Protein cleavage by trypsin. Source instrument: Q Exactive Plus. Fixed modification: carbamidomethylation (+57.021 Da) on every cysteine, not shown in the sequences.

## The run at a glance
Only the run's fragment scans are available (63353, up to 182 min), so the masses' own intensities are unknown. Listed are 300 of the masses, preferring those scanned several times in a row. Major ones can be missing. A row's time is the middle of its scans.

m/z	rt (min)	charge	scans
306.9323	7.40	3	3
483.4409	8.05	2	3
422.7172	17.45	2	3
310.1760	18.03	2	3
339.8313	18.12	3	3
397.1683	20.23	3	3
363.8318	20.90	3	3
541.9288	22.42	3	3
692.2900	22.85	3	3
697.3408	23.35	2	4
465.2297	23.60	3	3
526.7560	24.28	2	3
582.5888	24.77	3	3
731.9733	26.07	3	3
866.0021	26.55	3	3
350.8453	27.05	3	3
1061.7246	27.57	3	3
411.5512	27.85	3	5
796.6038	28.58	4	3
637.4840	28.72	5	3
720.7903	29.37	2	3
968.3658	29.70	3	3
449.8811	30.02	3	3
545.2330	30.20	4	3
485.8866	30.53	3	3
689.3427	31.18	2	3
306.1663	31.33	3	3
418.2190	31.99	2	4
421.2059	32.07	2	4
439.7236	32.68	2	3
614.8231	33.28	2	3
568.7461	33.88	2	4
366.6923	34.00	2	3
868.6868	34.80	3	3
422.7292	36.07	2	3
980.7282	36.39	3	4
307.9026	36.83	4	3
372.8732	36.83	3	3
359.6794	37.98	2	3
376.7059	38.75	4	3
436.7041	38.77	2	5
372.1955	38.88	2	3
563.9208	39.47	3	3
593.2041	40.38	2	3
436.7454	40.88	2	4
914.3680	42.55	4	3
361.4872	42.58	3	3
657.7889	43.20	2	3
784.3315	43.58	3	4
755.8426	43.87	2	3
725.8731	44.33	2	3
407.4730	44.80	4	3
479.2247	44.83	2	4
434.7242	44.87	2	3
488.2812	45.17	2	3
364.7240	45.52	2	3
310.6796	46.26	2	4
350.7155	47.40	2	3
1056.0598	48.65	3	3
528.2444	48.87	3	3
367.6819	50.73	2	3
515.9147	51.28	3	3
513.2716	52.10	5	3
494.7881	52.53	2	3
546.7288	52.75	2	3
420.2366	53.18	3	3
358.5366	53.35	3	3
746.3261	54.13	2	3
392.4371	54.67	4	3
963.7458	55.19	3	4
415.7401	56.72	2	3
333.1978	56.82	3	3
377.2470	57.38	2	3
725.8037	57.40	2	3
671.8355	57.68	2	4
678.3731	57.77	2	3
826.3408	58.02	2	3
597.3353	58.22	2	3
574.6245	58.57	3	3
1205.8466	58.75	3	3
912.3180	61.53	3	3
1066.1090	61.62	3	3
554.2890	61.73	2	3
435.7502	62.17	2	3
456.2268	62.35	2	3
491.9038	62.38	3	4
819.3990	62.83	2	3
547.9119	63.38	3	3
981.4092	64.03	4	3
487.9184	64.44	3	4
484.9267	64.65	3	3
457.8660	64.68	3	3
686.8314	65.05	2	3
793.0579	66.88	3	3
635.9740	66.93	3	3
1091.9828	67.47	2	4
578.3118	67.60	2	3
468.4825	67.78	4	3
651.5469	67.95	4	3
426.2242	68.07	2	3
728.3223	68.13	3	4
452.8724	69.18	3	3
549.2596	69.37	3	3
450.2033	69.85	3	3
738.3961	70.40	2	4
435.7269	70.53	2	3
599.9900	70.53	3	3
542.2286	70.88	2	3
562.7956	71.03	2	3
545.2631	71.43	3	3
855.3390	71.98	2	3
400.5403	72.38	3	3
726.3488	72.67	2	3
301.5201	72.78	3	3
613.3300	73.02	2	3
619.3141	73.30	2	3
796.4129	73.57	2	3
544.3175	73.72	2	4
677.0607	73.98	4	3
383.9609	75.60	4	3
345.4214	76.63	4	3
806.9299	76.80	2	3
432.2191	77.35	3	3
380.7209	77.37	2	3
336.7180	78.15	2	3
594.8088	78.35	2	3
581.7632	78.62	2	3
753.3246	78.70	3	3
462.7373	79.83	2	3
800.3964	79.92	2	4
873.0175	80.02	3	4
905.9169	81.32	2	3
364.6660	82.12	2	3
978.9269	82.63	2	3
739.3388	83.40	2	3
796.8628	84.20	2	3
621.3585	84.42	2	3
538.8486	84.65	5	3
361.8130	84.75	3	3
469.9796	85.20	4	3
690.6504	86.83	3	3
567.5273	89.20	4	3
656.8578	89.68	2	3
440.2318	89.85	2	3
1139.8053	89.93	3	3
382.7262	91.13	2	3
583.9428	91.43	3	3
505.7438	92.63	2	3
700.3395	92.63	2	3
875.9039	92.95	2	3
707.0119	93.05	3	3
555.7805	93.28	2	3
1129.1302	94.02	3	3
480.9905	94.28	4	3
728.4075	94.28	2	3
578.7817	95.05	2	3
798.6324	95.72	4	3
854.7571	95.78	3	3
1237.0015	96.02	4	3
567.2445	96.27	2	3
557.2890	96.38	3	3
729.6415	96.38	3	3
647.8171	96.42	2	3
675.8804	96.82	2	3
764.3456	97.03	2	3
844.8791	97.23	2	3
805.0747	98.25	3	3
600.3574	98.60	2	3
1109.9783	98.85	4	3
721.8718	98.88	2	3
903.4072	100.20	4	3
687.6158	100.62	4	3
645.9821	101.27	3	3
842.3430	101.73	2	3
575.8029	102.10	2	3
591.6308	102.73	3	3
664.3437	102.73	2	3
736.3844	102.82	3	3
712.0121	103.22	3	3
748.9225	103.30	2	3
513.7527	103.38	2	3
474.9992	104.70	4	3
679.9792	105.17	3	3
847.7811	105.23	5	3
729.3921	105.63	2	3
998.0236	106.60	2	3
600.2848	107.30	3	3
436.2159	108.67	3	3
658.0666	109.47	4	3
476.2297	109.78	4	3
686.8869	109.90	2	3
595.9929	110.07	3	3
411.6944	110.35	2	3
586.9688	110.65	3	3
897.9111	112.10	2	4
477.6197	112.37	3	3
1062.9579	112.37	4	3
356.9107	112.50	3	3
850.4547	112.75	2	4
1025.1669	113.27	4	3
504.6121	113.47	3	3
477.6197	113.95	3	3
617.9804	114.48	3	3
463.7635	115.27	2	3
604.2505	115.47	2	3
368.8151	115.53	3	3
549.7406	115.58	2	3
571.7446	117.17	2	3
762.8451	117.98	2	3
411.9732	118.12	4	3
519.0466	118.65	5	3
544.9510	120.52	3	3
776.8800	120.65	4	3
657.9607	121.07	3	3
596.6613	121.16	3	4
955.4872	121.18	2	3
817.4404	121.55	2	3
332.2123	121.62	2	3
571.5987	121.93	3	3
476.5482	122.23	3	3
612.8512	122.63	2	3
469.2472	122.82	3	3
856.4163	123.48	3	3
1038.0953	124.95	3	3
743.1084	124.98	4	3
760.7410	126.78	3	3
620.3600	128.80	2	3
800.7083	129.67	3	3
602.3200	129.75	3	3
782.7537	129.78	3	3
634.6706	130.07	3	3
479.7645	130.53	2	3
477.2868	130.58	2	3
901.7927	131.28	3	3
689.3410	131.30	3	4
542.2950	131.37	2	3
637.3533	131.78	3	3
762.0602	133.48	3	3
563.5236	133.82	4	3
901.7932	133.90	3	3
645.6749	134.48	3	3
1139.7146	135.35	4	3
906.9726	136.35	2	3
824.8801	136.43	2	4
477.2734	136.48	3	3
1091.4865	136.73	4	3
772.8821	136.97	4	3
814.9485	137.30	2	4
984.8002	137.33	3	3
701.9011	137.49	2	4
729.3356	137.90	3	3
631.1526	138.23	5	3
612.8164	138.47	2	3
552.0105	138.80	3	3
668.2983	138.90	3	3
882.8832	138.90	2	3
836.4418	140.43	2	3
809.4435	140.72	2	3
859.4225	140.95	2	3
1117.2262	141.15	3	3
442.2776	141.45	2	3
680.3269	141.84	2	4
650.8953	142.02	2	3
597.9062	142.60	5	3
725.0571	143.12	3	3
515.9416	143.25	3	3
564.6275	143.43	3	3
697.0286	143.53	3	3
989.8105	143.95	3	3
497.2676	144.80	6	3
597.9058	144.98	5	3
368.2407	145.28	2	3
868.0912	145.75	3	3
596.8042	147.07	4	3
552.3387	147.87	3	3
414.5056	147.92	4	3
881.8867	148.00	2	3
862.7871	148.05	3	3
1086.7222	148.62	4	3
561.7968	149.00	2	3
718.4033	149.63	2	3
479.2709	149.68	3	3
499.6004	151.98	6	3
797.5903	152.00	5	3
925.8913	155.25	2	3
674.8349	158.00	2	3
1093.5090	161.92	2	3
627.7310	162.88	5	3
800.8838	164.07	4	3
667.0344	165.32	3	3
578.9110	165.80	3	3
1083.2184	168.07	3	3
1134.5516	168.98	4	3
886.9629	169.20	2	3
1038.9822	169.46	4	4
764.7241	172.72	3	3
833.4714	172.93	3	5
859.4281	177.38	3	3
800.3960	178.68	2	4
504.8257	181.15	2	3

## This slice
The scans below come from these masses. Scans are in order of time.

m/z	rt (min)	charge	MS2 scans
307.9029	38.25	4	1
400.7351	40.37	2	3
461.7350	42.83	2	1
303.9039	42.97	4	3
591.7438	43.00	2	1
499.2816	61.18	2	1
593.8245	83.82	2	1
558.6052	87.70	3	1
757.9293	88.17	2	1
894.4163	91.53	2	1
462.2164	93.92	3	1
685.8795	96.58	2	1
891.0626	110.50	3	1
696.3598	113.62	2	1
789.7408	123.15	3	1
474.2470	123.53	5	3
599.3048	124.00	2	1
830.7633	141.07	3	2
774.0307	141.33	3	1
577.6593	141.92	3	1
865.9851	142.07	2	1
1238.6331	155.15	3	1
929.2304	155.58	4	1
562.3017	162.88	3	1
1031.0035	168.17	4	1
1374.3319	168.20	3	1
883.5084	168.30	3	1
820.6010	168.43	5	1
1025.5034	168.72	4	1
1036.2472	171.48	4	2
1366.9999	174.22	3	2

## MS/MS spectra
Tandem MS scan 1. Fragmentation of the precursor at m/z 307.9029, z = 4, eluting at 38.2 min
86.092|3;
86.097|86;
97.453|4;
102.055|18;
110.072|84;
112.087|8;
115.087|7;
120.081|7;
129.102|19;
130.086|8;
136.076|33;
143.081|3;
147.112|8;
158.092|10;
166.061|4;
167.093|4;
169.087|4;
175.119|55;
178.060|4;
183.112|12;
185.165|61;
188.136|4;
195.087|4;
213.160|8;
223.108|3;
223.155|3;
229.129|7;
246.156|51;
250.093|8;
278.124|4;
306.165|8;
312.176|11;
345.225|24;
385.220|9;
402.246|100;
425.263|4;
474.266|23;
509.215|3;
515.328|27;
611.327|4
Hits:
  M[+15.9949]GHYLHEVAR	moderate
  MGH[+15.9949]YLHEVAR	very weak
Fragment annotation, taking the likeliest candidate:
imm L/I	86.097
imm E	102.055
imm H	110.072
imm R-NH3	112.087
imm Y	136.076
y1-NH3	158.092
internal-GH-CO	167.093
y1	175.119
internal-GH	195.087
y2-NH3	229.129
y2	246.156
b3-CH4SO	278.124
y5 2+	306.165
y3	345.225
y4	474.266
y5	611.327

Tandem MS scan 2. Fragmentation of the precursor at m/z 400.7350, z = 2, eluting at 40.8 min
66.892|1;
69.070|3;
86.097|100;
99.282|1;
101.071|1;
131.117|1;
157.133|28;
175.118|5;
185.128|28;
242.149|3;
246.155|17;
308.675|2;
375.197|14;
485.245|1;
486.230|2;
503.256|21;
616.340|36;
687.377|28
Hits:
  IALQEAR	very strong
Fragment annotation:
imm L/I	86.097
imm Q	101.071
a2	157.133
y1	175.118
b2	185.128
internal-LQ	242.149
y2	246.155
y5 2+	308.675
y3	375.197
y4-H2O	485.245
y4-NH3	486.230
y4	503.256
y5	616.340
y6	687.377

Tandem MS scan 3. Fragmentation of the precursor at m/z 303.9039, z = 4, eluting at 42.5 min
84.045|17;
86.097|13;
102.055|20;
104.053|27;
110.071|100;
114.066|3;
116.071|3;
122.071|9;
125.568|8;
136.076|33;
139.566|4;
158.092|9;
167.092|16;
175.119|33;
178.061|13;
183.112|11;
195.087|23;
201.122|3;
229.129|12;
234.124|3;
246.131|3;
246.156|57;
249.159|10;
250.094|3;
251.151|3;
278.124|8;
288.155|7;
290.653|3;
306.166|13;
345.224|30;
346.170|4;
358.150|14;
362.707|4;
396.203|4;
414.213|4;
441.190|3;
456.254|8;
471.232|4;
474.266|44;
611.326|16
Hits:
  MGHYLHEVAR	very strong
Fragment annotation:
imm E-H2O	84.045
imm L/I	86.097
imm E	102.055
imm M	104.053
imm H	110.071
imm Y	136.076
y1-NH3	158.092
internal-GH-CO	167.092
y1	175.119
internal-GH	195.087
y2-NH3	229.129
y2	246.156
internal-LH	251.151
y5 2+	306.166
y3	345.224
internal-GHY	358.150
y6 2+	362.707
internal-HYL	414.213
y4-H2O	456.254
internal-GHYL	471.232
y4	474.266
y5	611.326

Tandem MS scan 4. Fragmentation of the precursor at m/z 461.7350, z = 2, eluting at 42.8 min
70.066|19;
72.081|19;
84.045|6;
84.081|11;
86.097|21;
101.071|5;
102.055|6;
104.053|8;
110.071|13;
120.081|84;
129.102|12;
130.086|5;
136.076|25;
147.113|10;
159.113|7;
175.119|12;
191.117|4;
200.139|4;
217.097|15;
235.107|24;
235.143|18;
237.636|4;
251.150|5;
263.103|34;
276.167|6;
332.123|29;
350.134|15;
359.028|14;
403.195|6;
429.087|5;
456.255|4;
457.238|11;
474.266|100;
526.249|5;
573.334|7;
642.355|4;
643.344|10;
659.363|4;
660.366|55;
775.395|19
Hits:
  FDSVPTTR	very strong
Fragment annotation:
imm P	70.066
imm V	72.081
imm F	120.081
y1	175.119
a2	235.107
y4 2+	237.636
b2	263.103
y2	276.167
b3-H2O	332.123
b3	350.134
y4-H2O	456.255
y4-NH3	457.238
y4	474.266
y5	573.334
y6-H2O	642.355
y6-NH3	643.344
y6	660.366
y7	775.395

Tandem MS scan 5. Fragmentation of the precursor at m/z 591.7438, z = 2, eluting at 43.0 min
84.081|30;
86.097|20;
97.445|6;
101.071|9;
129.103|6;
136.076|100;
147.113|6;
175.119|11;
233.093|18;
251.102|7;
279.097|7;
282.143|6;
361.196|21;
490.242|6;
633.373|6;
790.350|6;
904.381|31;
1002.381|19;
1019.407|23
Hits:
  YDNGNEEWR	very strong
Fragment annotation:
imm Y	136.076
y1	175.119
a2	251.102
b2	279.097
y2	361.196
y3	490.242
y6	790.350
y7	904.381
y8-NH3	1002.381
y8	1019.407

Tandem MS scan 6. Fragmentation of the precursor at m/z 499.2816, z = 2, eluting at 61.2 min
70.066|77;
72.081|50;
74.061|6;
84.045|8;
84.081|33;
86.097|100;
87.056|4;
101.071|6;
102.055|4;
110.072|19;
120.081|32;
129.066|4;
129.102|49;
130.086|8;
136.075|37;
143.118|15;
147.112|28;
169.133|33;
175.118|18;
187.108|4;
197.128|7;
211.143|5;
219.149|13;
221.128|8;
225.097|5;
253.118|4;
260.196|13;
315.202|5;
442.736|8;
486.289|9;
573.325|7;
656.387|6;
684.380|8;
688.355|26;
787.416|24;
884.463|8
Hits:
  IPVDSPELK	very strong
Fragment annotation:
imm P	70.066
imm V	72.081
imm E-H2O	84.045
imm K-NH3	84.081
imm L/I	86.097
imm E	102.055
y1-H2O	129.102
y1-NH3	130.086
y1	147.112
internal-PV-CO	169.133
internal-PV	197.128
b2	211.143
y2	260.196
y8 2+	442.736
y4	486.289
y5	573.325
y6	688.355
y7	787.416
y8	884.463

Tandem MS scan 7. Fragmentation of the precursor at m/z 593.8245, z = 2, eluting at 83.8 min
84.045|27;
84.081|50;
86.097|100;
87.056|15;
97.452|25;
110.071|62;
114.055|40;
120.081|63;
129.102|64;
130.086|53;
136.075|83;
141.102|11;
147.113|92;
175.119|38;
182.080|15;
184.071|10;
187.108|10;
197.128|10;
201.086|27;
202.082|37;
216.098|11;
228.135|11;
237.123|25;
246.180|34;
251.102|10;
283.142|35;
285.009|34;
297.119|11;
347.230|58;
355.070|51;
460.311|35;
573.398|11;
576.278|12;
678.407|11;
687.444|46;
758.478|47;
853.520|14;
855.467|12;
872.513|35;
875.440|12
Hits:
  [+42.0106]-ASNNANLLTVK	very strong
Fragment annotation:
imm K-NH3	84.081
imm L/I	86.097
imm N	87.056
b1	114.055
y1-H2O	129.102
y1-NH3	130.086
y1	147.113
internal-SN-H2O	184.071
b2	201.086
internal-SN	202.082
internal-NL	228.135
y2	246.180
b3-H2O	297.119
y3	347.230
y4	460.311
y5	573.398
y6	687.444
y7	758.478
y8	872.513

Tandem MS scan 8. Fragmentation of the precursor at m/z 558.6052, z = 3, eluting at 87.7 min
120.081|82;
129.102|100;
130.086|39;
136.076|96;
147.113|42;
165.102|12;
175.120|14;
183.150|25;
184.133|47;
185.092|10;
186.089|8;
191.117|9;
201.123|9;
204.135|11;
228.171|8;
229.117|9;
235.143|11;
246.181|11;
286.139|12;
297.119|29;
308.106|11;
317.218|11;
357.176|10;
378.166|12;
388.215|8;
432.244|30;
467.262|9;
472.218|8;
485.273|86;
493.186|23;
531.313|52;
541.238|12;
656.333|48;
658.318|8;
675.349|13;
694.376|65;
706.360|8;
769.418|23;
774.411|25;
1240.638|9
Hits:
  FCGQLDSPLGNPPGSK	strong
Fragment annotation:
imm F	120.081
y1-H2O	129.102
y1-NH3	130.086
y1	147.113
b2	308.106
internal-QLD	357.176
y4	388.215
y5-H2O	467.262
y5	485.273
b4	493.186
y7	656.333
y8	769.418

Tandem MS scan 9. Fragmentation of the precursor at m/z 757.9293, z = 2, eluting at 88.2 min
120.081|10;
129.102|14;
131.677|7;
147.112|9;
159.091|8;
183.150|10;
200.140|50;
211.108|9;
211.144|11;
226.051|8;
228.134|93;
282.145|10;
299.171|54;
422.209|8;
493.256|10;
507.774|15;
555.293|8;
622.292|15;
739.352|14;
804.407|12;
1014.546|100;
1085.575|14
Hits: not identified

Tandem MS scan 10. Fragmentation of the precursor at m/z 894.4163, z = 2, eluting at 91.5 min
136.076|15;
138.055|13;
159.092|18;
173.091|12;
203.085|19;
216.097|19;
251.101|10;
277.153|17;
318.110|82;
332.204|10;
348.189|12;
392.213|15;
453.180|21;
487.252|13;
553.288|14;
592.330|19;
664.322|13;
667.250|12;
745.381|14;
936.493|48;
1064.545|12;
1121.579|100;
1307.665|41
Hits:
  AMDYWGQGTSVTVSSAK	very strong
Fragment annotation:
imm Y	136.076
imm W	159.092
b2	203.085
b3	318.110
y4	392.213
y6	592.330
b5	667.250
y10	936.493
y11	1064.545
y12	1121.579
y13	1307.665

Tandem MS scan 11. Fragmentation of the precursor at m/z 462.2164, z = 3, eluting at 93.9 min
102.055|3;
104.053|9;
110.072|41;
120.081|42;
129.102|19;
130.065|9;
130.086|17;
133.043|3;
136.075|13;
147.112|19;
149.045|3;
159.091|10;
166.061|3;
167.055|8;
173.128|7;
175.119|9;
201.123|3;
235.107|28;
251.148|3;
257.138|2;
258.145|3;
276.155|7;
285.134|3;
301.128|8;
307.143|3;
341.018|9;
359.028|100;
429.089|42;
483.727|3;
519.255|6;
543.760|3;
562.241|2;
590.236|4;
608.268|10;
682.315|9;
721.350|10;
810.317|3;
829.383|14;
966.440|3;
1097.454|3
Hits:
  LSSMHFYGWEK	very strong
Fragment annotation:
imm E	102.055
imm M	104.053
imm H	110.072
imm F	120.081
y1-H2O	129.102
y1-NH3	130.086
imm Y	136.075
y1	147.112
imm W	159.091
a2	173.128
b2	201.123
internal-HF-CO	257.138
y2-H2O	258.145
y2	276.155
internal-HF	285.134
y7 2+	483.727
y4	519.255
y5	682.315
y6	829.383
y7	966.440

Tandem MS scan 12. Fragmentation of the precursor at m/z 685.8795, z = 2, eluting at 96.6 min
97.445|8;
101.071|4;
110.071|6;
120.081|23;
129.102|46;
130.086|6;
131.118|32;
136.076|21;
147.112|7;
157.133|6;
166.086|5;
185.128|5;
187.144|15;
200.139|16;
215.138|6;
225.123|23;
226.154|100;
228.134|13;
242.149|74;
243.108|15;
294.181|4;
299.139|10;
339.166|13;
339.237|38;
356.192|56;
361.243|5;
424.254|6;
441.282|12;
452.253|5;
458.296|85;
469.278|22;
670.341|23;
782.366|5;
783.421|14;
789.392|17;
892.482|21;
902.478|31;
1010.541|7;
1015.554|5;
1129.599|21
Hits:
  IQNILSEDPKIT	very strong
Fragment annotation:
imm Q	101.071
internal-NI-CO	200.139
y2-H2O	215.138
b2-NH3	225.123
internal-PK	226.154
internal-NI	228.134
b2	242.149
internal-QN	243.108
b3-NH3	339.166
internal-PKI	339.237
b3	356.192
y3	361.243
a4	441.282
b4-NH3	452.253
y4	458.296
b4	469.278
y7	789.392
y8	902.478
y9	1015.554
y10	1129.599

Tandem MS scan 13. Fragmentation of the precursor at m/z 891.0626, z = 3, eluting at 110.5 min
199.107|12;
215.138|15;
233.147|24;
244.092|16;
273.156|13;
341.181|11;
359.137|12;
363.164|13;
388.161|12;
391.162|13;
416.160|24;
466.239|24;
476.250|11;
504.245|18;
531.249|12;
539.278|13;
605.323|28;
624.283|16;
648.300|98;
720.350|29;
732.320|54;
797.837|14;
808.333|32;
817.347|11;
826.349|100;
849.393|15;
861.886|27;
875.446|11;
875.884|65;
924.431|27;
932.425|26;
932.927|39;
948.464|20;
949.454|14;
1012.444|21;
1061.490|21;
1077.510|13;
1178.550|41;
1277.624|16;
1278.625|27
Hits:
  RPPDAGGCLHADTDMGVLCPTGCTL	strong
Fragment annotation:
internal-PT	199.107
y2-H2O	215.138
y2	233.147
internal-DAG	244.092
internal-CPT	359.137
internal-GGCL	388.161
internal-CPTG	416.160
b4	466.239
b10 2+	531.249
b12 2+	624.283
y6	648.300
b14 2+	732.320
b15 2+	797.837
y7	808.333
b16-H2O 2+	817.347
b16 2+	826.349
b17 2+	875.884
b9	924.431
b18 2+	932.425
b18 2+ isotope	932.927
b19 2+	1012.444
b10	1061.490
y10	1077.510

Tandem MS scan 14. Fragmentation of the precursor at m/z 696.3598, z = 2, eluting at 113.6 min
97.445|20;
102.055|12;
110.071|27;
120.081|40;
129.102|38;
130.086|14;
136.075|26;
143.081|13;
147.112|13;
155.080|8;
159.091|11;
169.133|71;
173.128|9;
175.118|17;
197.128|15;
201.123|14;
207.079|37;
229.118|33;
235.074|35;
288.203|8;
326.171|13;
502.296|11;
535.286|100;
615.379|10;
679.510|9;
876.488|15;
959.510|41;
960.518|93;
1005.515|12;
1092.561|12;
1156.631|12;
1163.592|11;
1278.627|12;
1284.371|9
Hits:
  IDASENFLNQLK	strong
Fragment annotation:
imm E	102.055
imm F	120.081
y1-H2O	129.102
y1-NH3	130.086
y1	147.112
a2	201.123
b2	229.118
y4	502.296
y5	615.379
y7	876.488
y9	1092.561
y10	1163.592
y11	1278.627

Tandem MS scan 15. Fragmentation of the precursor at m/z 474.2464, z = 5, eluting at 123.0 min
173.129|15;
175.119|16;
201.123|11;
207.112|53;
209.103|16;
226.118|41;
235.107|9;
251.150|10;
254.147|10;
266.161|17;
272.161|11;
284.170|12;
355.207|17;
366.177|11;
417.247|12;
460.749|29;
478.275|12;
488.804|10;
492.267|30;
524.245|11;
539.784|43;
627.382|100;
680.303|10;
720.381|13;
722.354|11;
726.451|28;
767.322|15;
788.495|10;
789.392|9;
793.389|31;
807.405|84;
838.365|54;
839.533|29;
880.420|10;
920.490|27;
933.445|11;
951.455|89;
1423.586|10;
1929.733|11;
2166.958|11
Hits:
  ASAAGHLDDLPGALSALSDLHAHK	strong
Fragment annotation:
internal-LS-CO	173.129
internal-LS	201.123
internal-HA	209.103
internal-PGA	226.118
internal-HL	251.150
internal-ALS-H2O	254.147
y2-H2O	266.161
internal-ALS	272.161
y2	284.170
y3	355.207
internal-HLD	366.177
y8 2+	460.749
y4	492.267
y10 2+	539.784
y6	720.381
y7-H2O	789.392
y7	807.405
b9	838.365
y8	920.490
b10-H2O	933.445
b10	951.455

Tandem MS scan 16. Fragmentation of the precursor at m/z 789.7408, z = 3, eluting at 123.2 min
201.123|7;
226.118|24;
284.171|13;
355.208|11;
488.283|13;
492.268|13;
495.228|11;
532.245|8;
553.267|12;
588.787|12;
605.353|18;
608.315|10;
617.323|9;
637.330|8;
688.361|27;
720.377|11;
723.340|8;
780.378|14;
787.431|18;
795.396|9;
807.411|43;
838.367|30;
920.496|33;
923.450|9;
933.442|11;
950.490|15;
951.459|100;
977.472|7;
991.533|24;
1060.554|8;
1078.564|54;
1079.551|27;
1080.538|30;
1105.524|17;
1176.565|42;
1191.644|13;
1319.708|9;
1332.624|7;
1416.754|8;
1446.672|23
Same neutral mass as scan 15, at another charge and at about the same time. Shared peaks include scan 15's b9, b10, y2, y3, y4, y6, y7 and y8.
Hits:
  ASAAGHLDDLPGALSALSDLHAHK	very strong
Fragment annotation:
internal-LS	201.123
internal-PGA	226.118
y2	284.171
y3	355.208
y4	492.268
b6	495.228
b12 2+	553.267
b13 2+	588.787
y5	605.353
b7	608.315
y6	720.377
b8	723.340
y7	807.411
b9	838.367
y8	920.496
b10-H2O	933.442
b10	951.459
y9	991.533
y10-H2O	1060.554
y10	1078.564
b12	1105.524
b13	1176.565
y11	1191.644
y13	1319.708
y14	1416.754

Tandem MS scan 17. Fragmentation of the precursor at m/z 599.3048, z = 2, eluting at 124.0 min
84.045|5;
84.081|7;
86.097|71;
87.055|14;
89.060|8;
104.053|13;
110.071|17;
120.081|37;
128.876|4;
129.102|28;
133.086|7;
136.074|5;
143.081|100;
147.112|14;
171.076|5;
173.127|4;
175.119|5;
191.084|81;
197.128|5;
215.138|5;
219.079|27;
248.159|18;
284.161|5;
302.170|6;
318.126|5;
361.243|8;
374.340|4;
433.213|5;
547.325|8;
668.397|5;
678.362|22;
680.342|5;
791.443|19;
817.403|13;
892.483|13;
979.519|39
Hits:
  SMSTIMWLTK	very strong
Fragment annotation:
imm K-NH3	84.081
imm L/I	86.097
imm M	104.053
y1-H2O	129.102
y1	147.112
a2	191.084
internal-TI-H2O	197.128
internal-TI	215.138
b2	219.079
y2	248.159
internal-STI-H2O	284.161
internal-STI	302.170
internal-MW	318.126
y3	361.243
internal-MSTI	433.213
y4	547.325
y5	678.362
y6	791.443
y7	892.483
y8	979.519

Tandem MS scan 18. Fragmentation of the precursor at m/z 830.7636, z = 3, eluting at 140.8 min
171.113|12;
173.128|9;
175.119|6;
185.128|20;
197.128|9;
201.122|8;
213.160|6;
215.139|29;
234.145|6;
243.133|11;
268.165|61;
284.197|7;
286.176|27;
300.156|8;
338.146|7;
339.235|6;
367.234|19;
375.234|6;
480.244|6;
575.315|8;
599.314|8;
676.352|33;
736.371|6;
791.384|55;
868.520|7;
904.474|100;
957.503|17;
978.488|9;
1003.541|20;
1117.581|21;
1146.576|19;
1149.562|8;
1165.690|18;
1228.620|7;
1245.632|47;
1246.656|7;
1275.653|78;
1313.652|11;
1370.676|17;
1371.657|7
Hits:
  LEGELVAHEPAVQNVLDTAESLR	very strong
Fragment annotation:
internal-VA	171.113
internal-SL-CO	173.128
y1	175.119
internal-SL	201.122
internal-LV	213.160
a2	215.139
b2	243.133
internal-PAV	268.165
internal-LVA	284.197
b3	300.156
internal-AHE	338.146
y3	375.234
y5	575.315
y7	791.384
y8	904.474
b9	978.488
y9	1003.541
y10	1117.581
b11	1146.576
y11-NH3	1228.620
b12	1245.632

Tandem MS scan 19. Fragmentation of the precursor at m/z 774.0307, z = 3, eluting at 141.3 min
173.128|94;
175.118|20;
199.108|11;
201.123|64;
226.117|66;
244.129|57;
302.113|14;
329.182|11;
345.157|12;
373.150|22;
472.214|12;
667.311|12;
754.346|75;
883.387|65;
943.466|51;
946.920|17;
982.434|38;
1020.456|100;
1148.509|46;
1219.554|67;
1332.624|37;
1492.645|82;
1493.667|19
Hits:
  GVSLADWVCLAQHESNYNTR	very strong
Fragment annotation:
internal-SL-CO	173.128
y1	175.118
internal-SL	201.123
b3-H2O	226.117
b3	244.129
internal-DW	302.113
internal-CLA	345.157
internal-ADW	373.150
internal-ADWV	472.214
y5	667.311
y6	754.346
y7	883.387
y15 2+	946.920
y16 2+	982.434
y8	1020.456
y9	1148.509
y10	1219.554
y11	1332.624
y12	1492.645

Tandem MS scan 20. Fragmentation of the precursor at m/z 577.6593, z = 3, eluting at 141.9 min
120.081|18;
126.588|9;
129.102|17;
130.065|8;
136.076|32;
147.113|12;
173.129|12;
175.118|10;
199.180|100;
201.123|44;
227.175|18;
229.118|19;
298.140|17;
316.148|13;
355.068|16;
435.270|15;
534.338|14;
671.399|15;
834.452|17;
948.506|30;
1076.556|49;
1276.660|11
Hits:
  LIDLSIQNYHVFLR	very strong
Fragment annotation:
imm F	120.081
imm Y	136.076
internal-LS-CO	173.129
y1	175.118
a2	199.180
internal-LS	201.123
b2	227.175
internal-ID	229.118
internal-DLS-H2O	298.140
internal-DLS	316.148
y3	435.270
y4	534.338
y5	671.399
y6	834.452
y7	948.506
y8	1076.556
y10	1276.660

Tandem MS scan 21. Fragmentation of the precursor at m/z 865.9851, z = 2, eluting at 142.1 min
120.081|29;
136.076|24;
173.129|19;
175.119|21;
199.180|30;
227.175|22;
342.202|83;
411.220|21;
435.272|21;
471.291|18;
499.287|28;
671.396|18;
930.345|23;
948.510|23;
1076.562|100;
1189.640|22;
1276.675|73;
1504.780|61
The same neutral mass as scan 20, at another charge and at about the same time. The peaks in common include scan 20's b2, y1, y3, y5, y7, y8 and y10.
Hits:
  LIDLSIQNYHVFLR	very strong
Fragment annotation:
imm F	120.081
imm Y	136.076
y1	175.119
a2	199.180
b2	227.175
b3	342.202
y3	435.272
y5	671.396
y7	948.510
y8	1076.562
y9	1189.640
y10	1276.675
y12	1504.780

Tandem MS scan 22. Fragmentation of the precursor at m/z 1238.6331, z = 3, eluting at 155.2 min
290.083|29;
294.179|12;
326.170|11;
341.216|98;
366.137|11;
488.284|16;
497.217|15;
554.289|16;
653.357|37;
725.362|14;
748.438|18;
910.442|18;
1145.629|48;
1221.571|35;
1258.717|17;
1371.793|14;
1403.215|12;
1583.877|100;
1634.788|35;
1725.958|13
Hits:
  VPITQNPCPPLKECPPCAAPDLLGGPSVFIFPPK	strong
Fragment annotation:
internal-PDL	326.170
y3	341.216
y4	488.284
internal-PPCAA	497.217
internal-PITQN	554.289
b6	653.357
internal-PPLKEC	725.362
y6	748.438
b8	910.442
y11	1145.629
y12	1258.717
y13	1371.793
y15	1583.877
b14	1634.788
y17	1725.958

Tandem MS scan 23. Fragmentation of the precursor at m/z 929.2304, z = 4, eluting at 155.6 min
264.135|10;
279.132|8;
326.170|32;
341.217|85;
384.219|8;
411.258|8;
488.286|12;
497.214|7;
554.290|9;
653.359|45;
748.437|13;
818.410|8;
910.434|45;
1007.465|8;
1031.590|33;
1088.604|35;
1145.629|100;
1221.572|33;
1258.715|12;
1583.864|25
Same neutral mass as scan 22, in a different charge state and at about the same time. Recurring here: scan 22's b6, b8, y3, y4, y6, y11, y12 and y15.
Hits:
  VPITQNPCPPLKECPPCAAPDLLGGPSVFIFPPK	strong
Fragment annotation:
internal-PDL	326.170
y3	341.217
b4	411.258
y4	488.286
internal-PPCAA	497.214
internal-PITQN	554.290
b6	653.359
y6	748.437
b8	910.434
y9	1031.590
y10	1088.604
y11	1145.629
y12	1258.715
y15	1583.864

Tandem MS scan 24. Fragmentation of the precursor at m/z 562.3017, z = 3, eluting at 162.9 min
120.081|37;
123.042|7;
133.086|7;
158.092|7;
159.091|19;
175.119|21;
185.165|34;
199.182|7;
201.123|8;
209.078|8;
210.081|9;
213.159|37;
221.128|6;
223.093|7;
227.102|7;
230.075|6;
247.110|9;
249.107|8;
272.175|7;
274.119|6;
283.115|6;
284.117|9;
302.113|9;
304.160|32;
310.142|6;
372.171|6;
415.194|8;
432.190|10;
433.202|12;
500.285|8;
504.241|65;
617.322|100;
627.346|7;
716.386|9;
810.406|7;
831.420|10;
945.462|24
Hits:
  VLLDWINDVLAEER	very strong
Fragment annotation:
y1-NH3	158.092
imm W	159.091
y1	175.119
a2	185.165
b2	213.159
internal-ND	230.075
internal-DW-CO	274.119
internal-DW	302.113
y2	304.160
y3-H2O	415.194
y3	433.202
y4	504.241
y5	617.322
b5	627.346
y6	716.386
y7	831.420
y8	945.462

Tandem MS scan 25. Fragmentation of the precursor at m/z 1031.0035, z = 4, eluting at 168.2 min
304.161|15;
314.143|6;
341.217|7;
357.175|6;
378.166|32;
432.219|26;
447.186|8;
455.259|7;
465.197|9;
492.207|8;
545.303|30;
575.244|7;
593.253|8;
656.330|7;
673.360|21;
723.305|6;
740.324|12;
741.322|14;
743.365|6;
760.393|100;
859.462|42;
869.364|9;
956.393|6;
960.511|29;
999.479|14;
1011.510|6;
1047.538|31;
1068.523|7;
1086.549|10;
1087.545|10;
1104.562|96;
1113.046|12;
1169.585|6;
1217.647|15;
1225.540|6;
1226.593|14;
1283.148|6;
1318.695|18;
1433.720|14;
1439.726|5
Hits:
  DYVSQFESSSLGQQLNLNLLENWDTLGSTVSQLQER plus a sodium ion in place of a proton (+21.982 Da), site not determined	strong
Fragment annotation:
y2	304.161
internal-GQQ	314.143
internal-LNL	341.217
b3	378.166
y3	432.219
b4-H2O	447.186
internal-LNLN	455.259
b4	465.197
internal-SQFE	492.207
y4	545.303
b5-H2O	575.244
b5	593.253
y5-NH3	656.330
y5	673.360
b6	740.324
y6-NH3	743.365
y6	760.393
y7	859.462
b7	869.364
b8	956.393
y8	960.511
y17 2+	999.479
y9	1047.538
y10-H2O	1086.549
y10-NH3	1087.545
y10	1104.562
y19 2+	1113.046
y20 2+	1169.585
y11	1217.647
b11-H2O	1225.540
y22 2+	1283.148
y12	1318.695
y13	1433.720
y25 2+	1439.726

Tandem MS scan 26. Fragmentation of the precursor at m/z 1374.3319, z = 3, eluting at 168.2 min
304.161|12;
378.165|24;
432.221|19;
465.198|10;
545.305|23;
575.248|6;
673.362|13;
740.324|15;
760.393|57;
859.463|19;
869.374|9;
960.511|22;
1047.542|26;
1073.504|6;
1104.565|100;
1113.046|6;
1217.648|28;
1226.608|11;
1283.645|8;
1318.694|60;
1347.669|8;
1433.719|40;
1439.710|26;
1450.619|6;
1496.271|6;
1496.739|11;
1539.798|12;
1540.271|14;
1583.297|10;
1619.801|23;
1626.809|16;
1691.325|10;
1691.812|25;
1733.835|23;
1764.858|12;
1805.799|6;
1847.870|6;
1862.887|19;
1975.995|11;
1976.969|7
The same neutral mass and time as scan 25, whose y8, y9, y10, y11, y12, y13, y19 2+ and y25 2+ recur. So this is probably the same peptide, although on its own this scan gives no match.
Hits: none found

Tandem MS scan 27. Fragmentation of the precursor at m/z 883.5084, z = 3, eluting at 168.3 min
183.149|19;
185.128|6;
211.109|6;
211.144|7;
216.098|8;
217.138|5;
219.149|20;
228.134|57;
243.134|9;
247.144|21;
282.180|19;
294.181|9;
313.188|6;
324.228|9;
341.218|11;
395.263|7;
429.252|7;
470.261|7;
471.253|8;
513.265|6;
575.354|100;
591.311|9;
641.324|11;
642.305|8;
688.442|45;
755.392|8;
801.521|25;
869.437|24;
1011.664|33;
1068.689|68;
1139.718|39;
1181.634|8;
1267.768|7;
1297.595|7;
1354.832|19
Hits:
  VQIEN[+0.9840]GLNLQALSQAGPLILPALFK	strong
  VQIENGLN[+0.9840]LQALSQAGPLILPALFK	very weak
Fragment annotation, taking the likeliest candidate:
internal-PL-CO	183.149
internal-AL	185.128
b2-NH3	211.109
internal-PL	211.144
internal-SQ	216.098
b2	228.134
internal-IE	243.134
internal-LPA	282.180
y2	294.181
internal-LQA	313.188
internal-PLI	324.228
b3	341.218
internal-ILPA	395.263
internal-PALF	429.252
b4	470.261
y5	575.354
b6	642.305
y6	688.442
b7	755.392
y7	801.521
b8	869.437
y9	1011.664
y10	1068.689
y11	1139.718
y12	1267.768

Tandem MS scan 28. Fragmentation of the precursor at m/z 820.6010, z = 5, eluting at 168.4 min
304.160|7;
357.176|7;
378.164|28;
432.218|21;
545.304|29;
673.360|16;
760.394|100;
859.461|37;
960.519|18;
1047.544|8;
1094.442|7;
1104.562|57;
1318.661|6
Against scan 25, this peptide measures about 22.02 Da lighter. Recurring here: that scan's y3, y4, y5, y6, y7, y8, y9 and y10.
Hits:
  DYVSQFESSSLGQQLNLNLLENWDTLGSTVSQLQER	strong
Fragment annotation:
y2	304.160
internal-LEN	357.176
b3	378.164
y3	432.218
y4	545.304
y5	673.360
y6	760.394
y7	859.461
y8	960.519
y9	1047.544
y10	1104.562

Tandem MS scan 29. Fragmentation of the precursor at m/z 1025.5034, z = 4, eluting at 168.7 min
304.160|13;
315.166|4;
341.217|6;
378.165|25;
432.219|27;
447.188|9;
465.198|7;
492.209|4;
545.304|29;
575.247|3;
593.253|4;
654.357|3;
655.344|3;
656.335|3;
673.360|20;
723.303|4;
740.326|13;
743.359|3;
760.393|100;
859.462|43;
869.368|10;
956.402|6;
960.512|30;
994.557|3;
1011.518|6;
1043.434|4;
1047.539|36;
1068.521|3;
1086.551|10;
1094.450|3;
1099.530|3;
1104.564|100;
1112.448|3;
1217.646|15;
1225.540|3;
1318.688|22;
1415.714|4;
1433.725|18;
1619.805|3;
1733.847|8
Same neutral mass as scan 28, in a different charge state and at about the same time. Shared peaks include scan 28's y3, y4, y5, y6, y7, y8, y9 and y10.
Hits:
  DYVSQFESSSLGQQLNLNLLENWDTLGSTVSQLQER	very strong
Fragment annotation:
y2	304.160
internal-VSQ	315.166
internal-LNL	341.217
b3	378.165
y3	432.219
b4-H2O	447.188
b4	465.198
internal-SQFE	492.209
y4	545.304
b5-H2O	575.247
b5	593.253
y5-H2O	655.344
y5-NH3	656.335
y5	673.360
b6-NH3	723.303
b6	740.326
y6-NH3	743.359
y6	760.393
y7	859.462
b7	869.368
b8	956.402
y8	960.512
b9	1043.434
y9	1047.539
y10-H2O	1086.551
y10	1104.564
b10-H2O	1112.448
y11	1217.646
b11-H2O	1225.540
y12	1318.688
y13-H2O	1415.714
y13	1433.725
y14	1619.805
y15	1733.847

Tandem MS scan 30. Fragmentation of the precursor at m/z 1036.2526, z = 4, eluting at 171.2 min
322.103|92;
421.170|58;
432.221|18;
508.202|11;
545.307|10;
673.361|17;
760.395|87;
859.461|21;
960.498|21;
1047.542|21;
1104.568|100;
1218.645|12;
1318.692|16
Hits:
  [+43.0058]-DYVSQFESSSLGQQLNLNLLENWDTLGSTVSQLQER	weak
Fragment annotation:
b2	322.103
b3	421.170
y3	432.221
b4	508.202
y4	545.307
y5	673.361
y6	760.395
y7	859.461
y8	960.498
y9	1047.542
y10	1104.568
y12	1318.692

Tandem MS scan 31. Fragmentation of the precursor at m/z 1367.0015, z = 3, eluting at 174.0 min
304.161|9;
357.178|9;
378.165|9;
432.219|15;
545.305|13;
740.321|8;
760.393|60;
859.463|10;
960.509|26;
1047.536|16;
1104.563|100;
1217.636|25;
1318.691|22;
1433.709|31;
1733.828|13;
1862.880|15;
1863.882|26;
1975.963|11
The same neutral mass as scan 29, in a different charge state, but 5 min later. The peaks in common include that scan's y7, y8, y9, y10, y11, y12, y13 and y15.
Hits:
  DYVSQFESSSLGQQLNLNLLENWDTLGSTVSQLQER	strong
Fragment annotation:
y2	304.161
internal-LEN	357.178
b3	378.165
y3	432.219
y4	545.305
b6	740.321
y6	760.393
y7	859.463
y8	960.509
y9	1047.536
y10	1104.563
y11	1217.636
y12	1318.691
y13	1433.709
y15	1733.828
y16	1862.880
y16 isotope	1863.882
y17	1975.963

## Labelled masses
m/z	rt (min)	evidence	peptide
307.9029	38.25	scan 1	M[+15.9949]GHYLHEVAR (site uncertain)
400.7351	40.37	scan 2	IALQEAR
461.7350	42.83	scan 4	FDSVPTTR
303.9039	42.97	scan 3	MGHYLHEVAR
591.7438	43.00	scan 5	YDNGNEEWR
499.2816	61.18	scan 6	IPVDSPELK
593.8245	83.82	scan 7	[+42.0106]-ASNNANLLTVK
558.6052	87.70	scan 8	FCGQLDSPLGNPPGSK
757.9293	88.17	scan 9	unknown
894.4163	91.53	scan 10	AMDYWGQGTSVTVSSAK
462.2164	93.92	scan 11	LSSMHFYGWEK
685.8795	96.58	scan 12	IQNILSEDPKIT
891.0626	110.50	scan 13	RPPDAGGCLHADTDMGVLCPTGCTL
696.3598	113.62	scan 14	IDASENFLNQLK
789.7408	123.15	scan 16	ASAAGHLDDLPGALSALSDLHAHK
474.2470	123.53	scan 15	ASAAGHLDDLPGALSALSDLHAHK
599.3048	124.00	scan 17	SMSTIMWLTK
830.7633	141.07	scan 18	LEGELVAHEPAVQNVLDTAESLR
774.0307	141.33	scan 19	GVSLADWVCLAQHESNYNTR
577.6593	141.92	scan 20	LIDLSIQNYHVFLR
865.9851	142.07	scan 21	LIDLSIQNYHVFLR
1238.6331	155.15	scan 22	VPITQNPCPPLKECPPCAAPDLLGGPSVFIFPPK
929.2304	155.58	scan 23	VPITQNPCPPLKECPPCAAPDLLGGPSVFIFPPK
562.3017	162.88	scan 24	VLLDWINDVLAEER
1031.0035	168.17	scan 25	DYVSQFESSSLGQQLNLNLLENWDTLGSTVSQLQER + a sodium ion in place of a proton (+21.982 Da) (site open)
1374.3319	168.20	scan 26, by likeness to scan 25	DYVSQFESSSLGQQLNLNLLENWDTLGSTVSQLQER with a sodium ion in place of a proton (+21.982 Da) (unlocalised)
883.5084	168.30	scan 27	VQIEN[+0.9840]GLNLQALSQAGPLILPALFK (site uncertain)
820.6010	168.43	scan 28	DYVSQFESSSLGQQLNLNLLENWDTLGSTVSQLQER
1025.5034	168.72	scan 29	DYVSQFESSSLGQQLNLNLLENWDTLGSTVSQLQER
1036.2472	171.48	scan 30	[+43.0058]-DYVSQFESSSLGQQLNLNLLENWDTLGSTVSQLQER (only a guess)
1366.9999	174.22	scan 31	DYVSQFESSSLGQQLNLNLLENWDTLGSTVSQLQER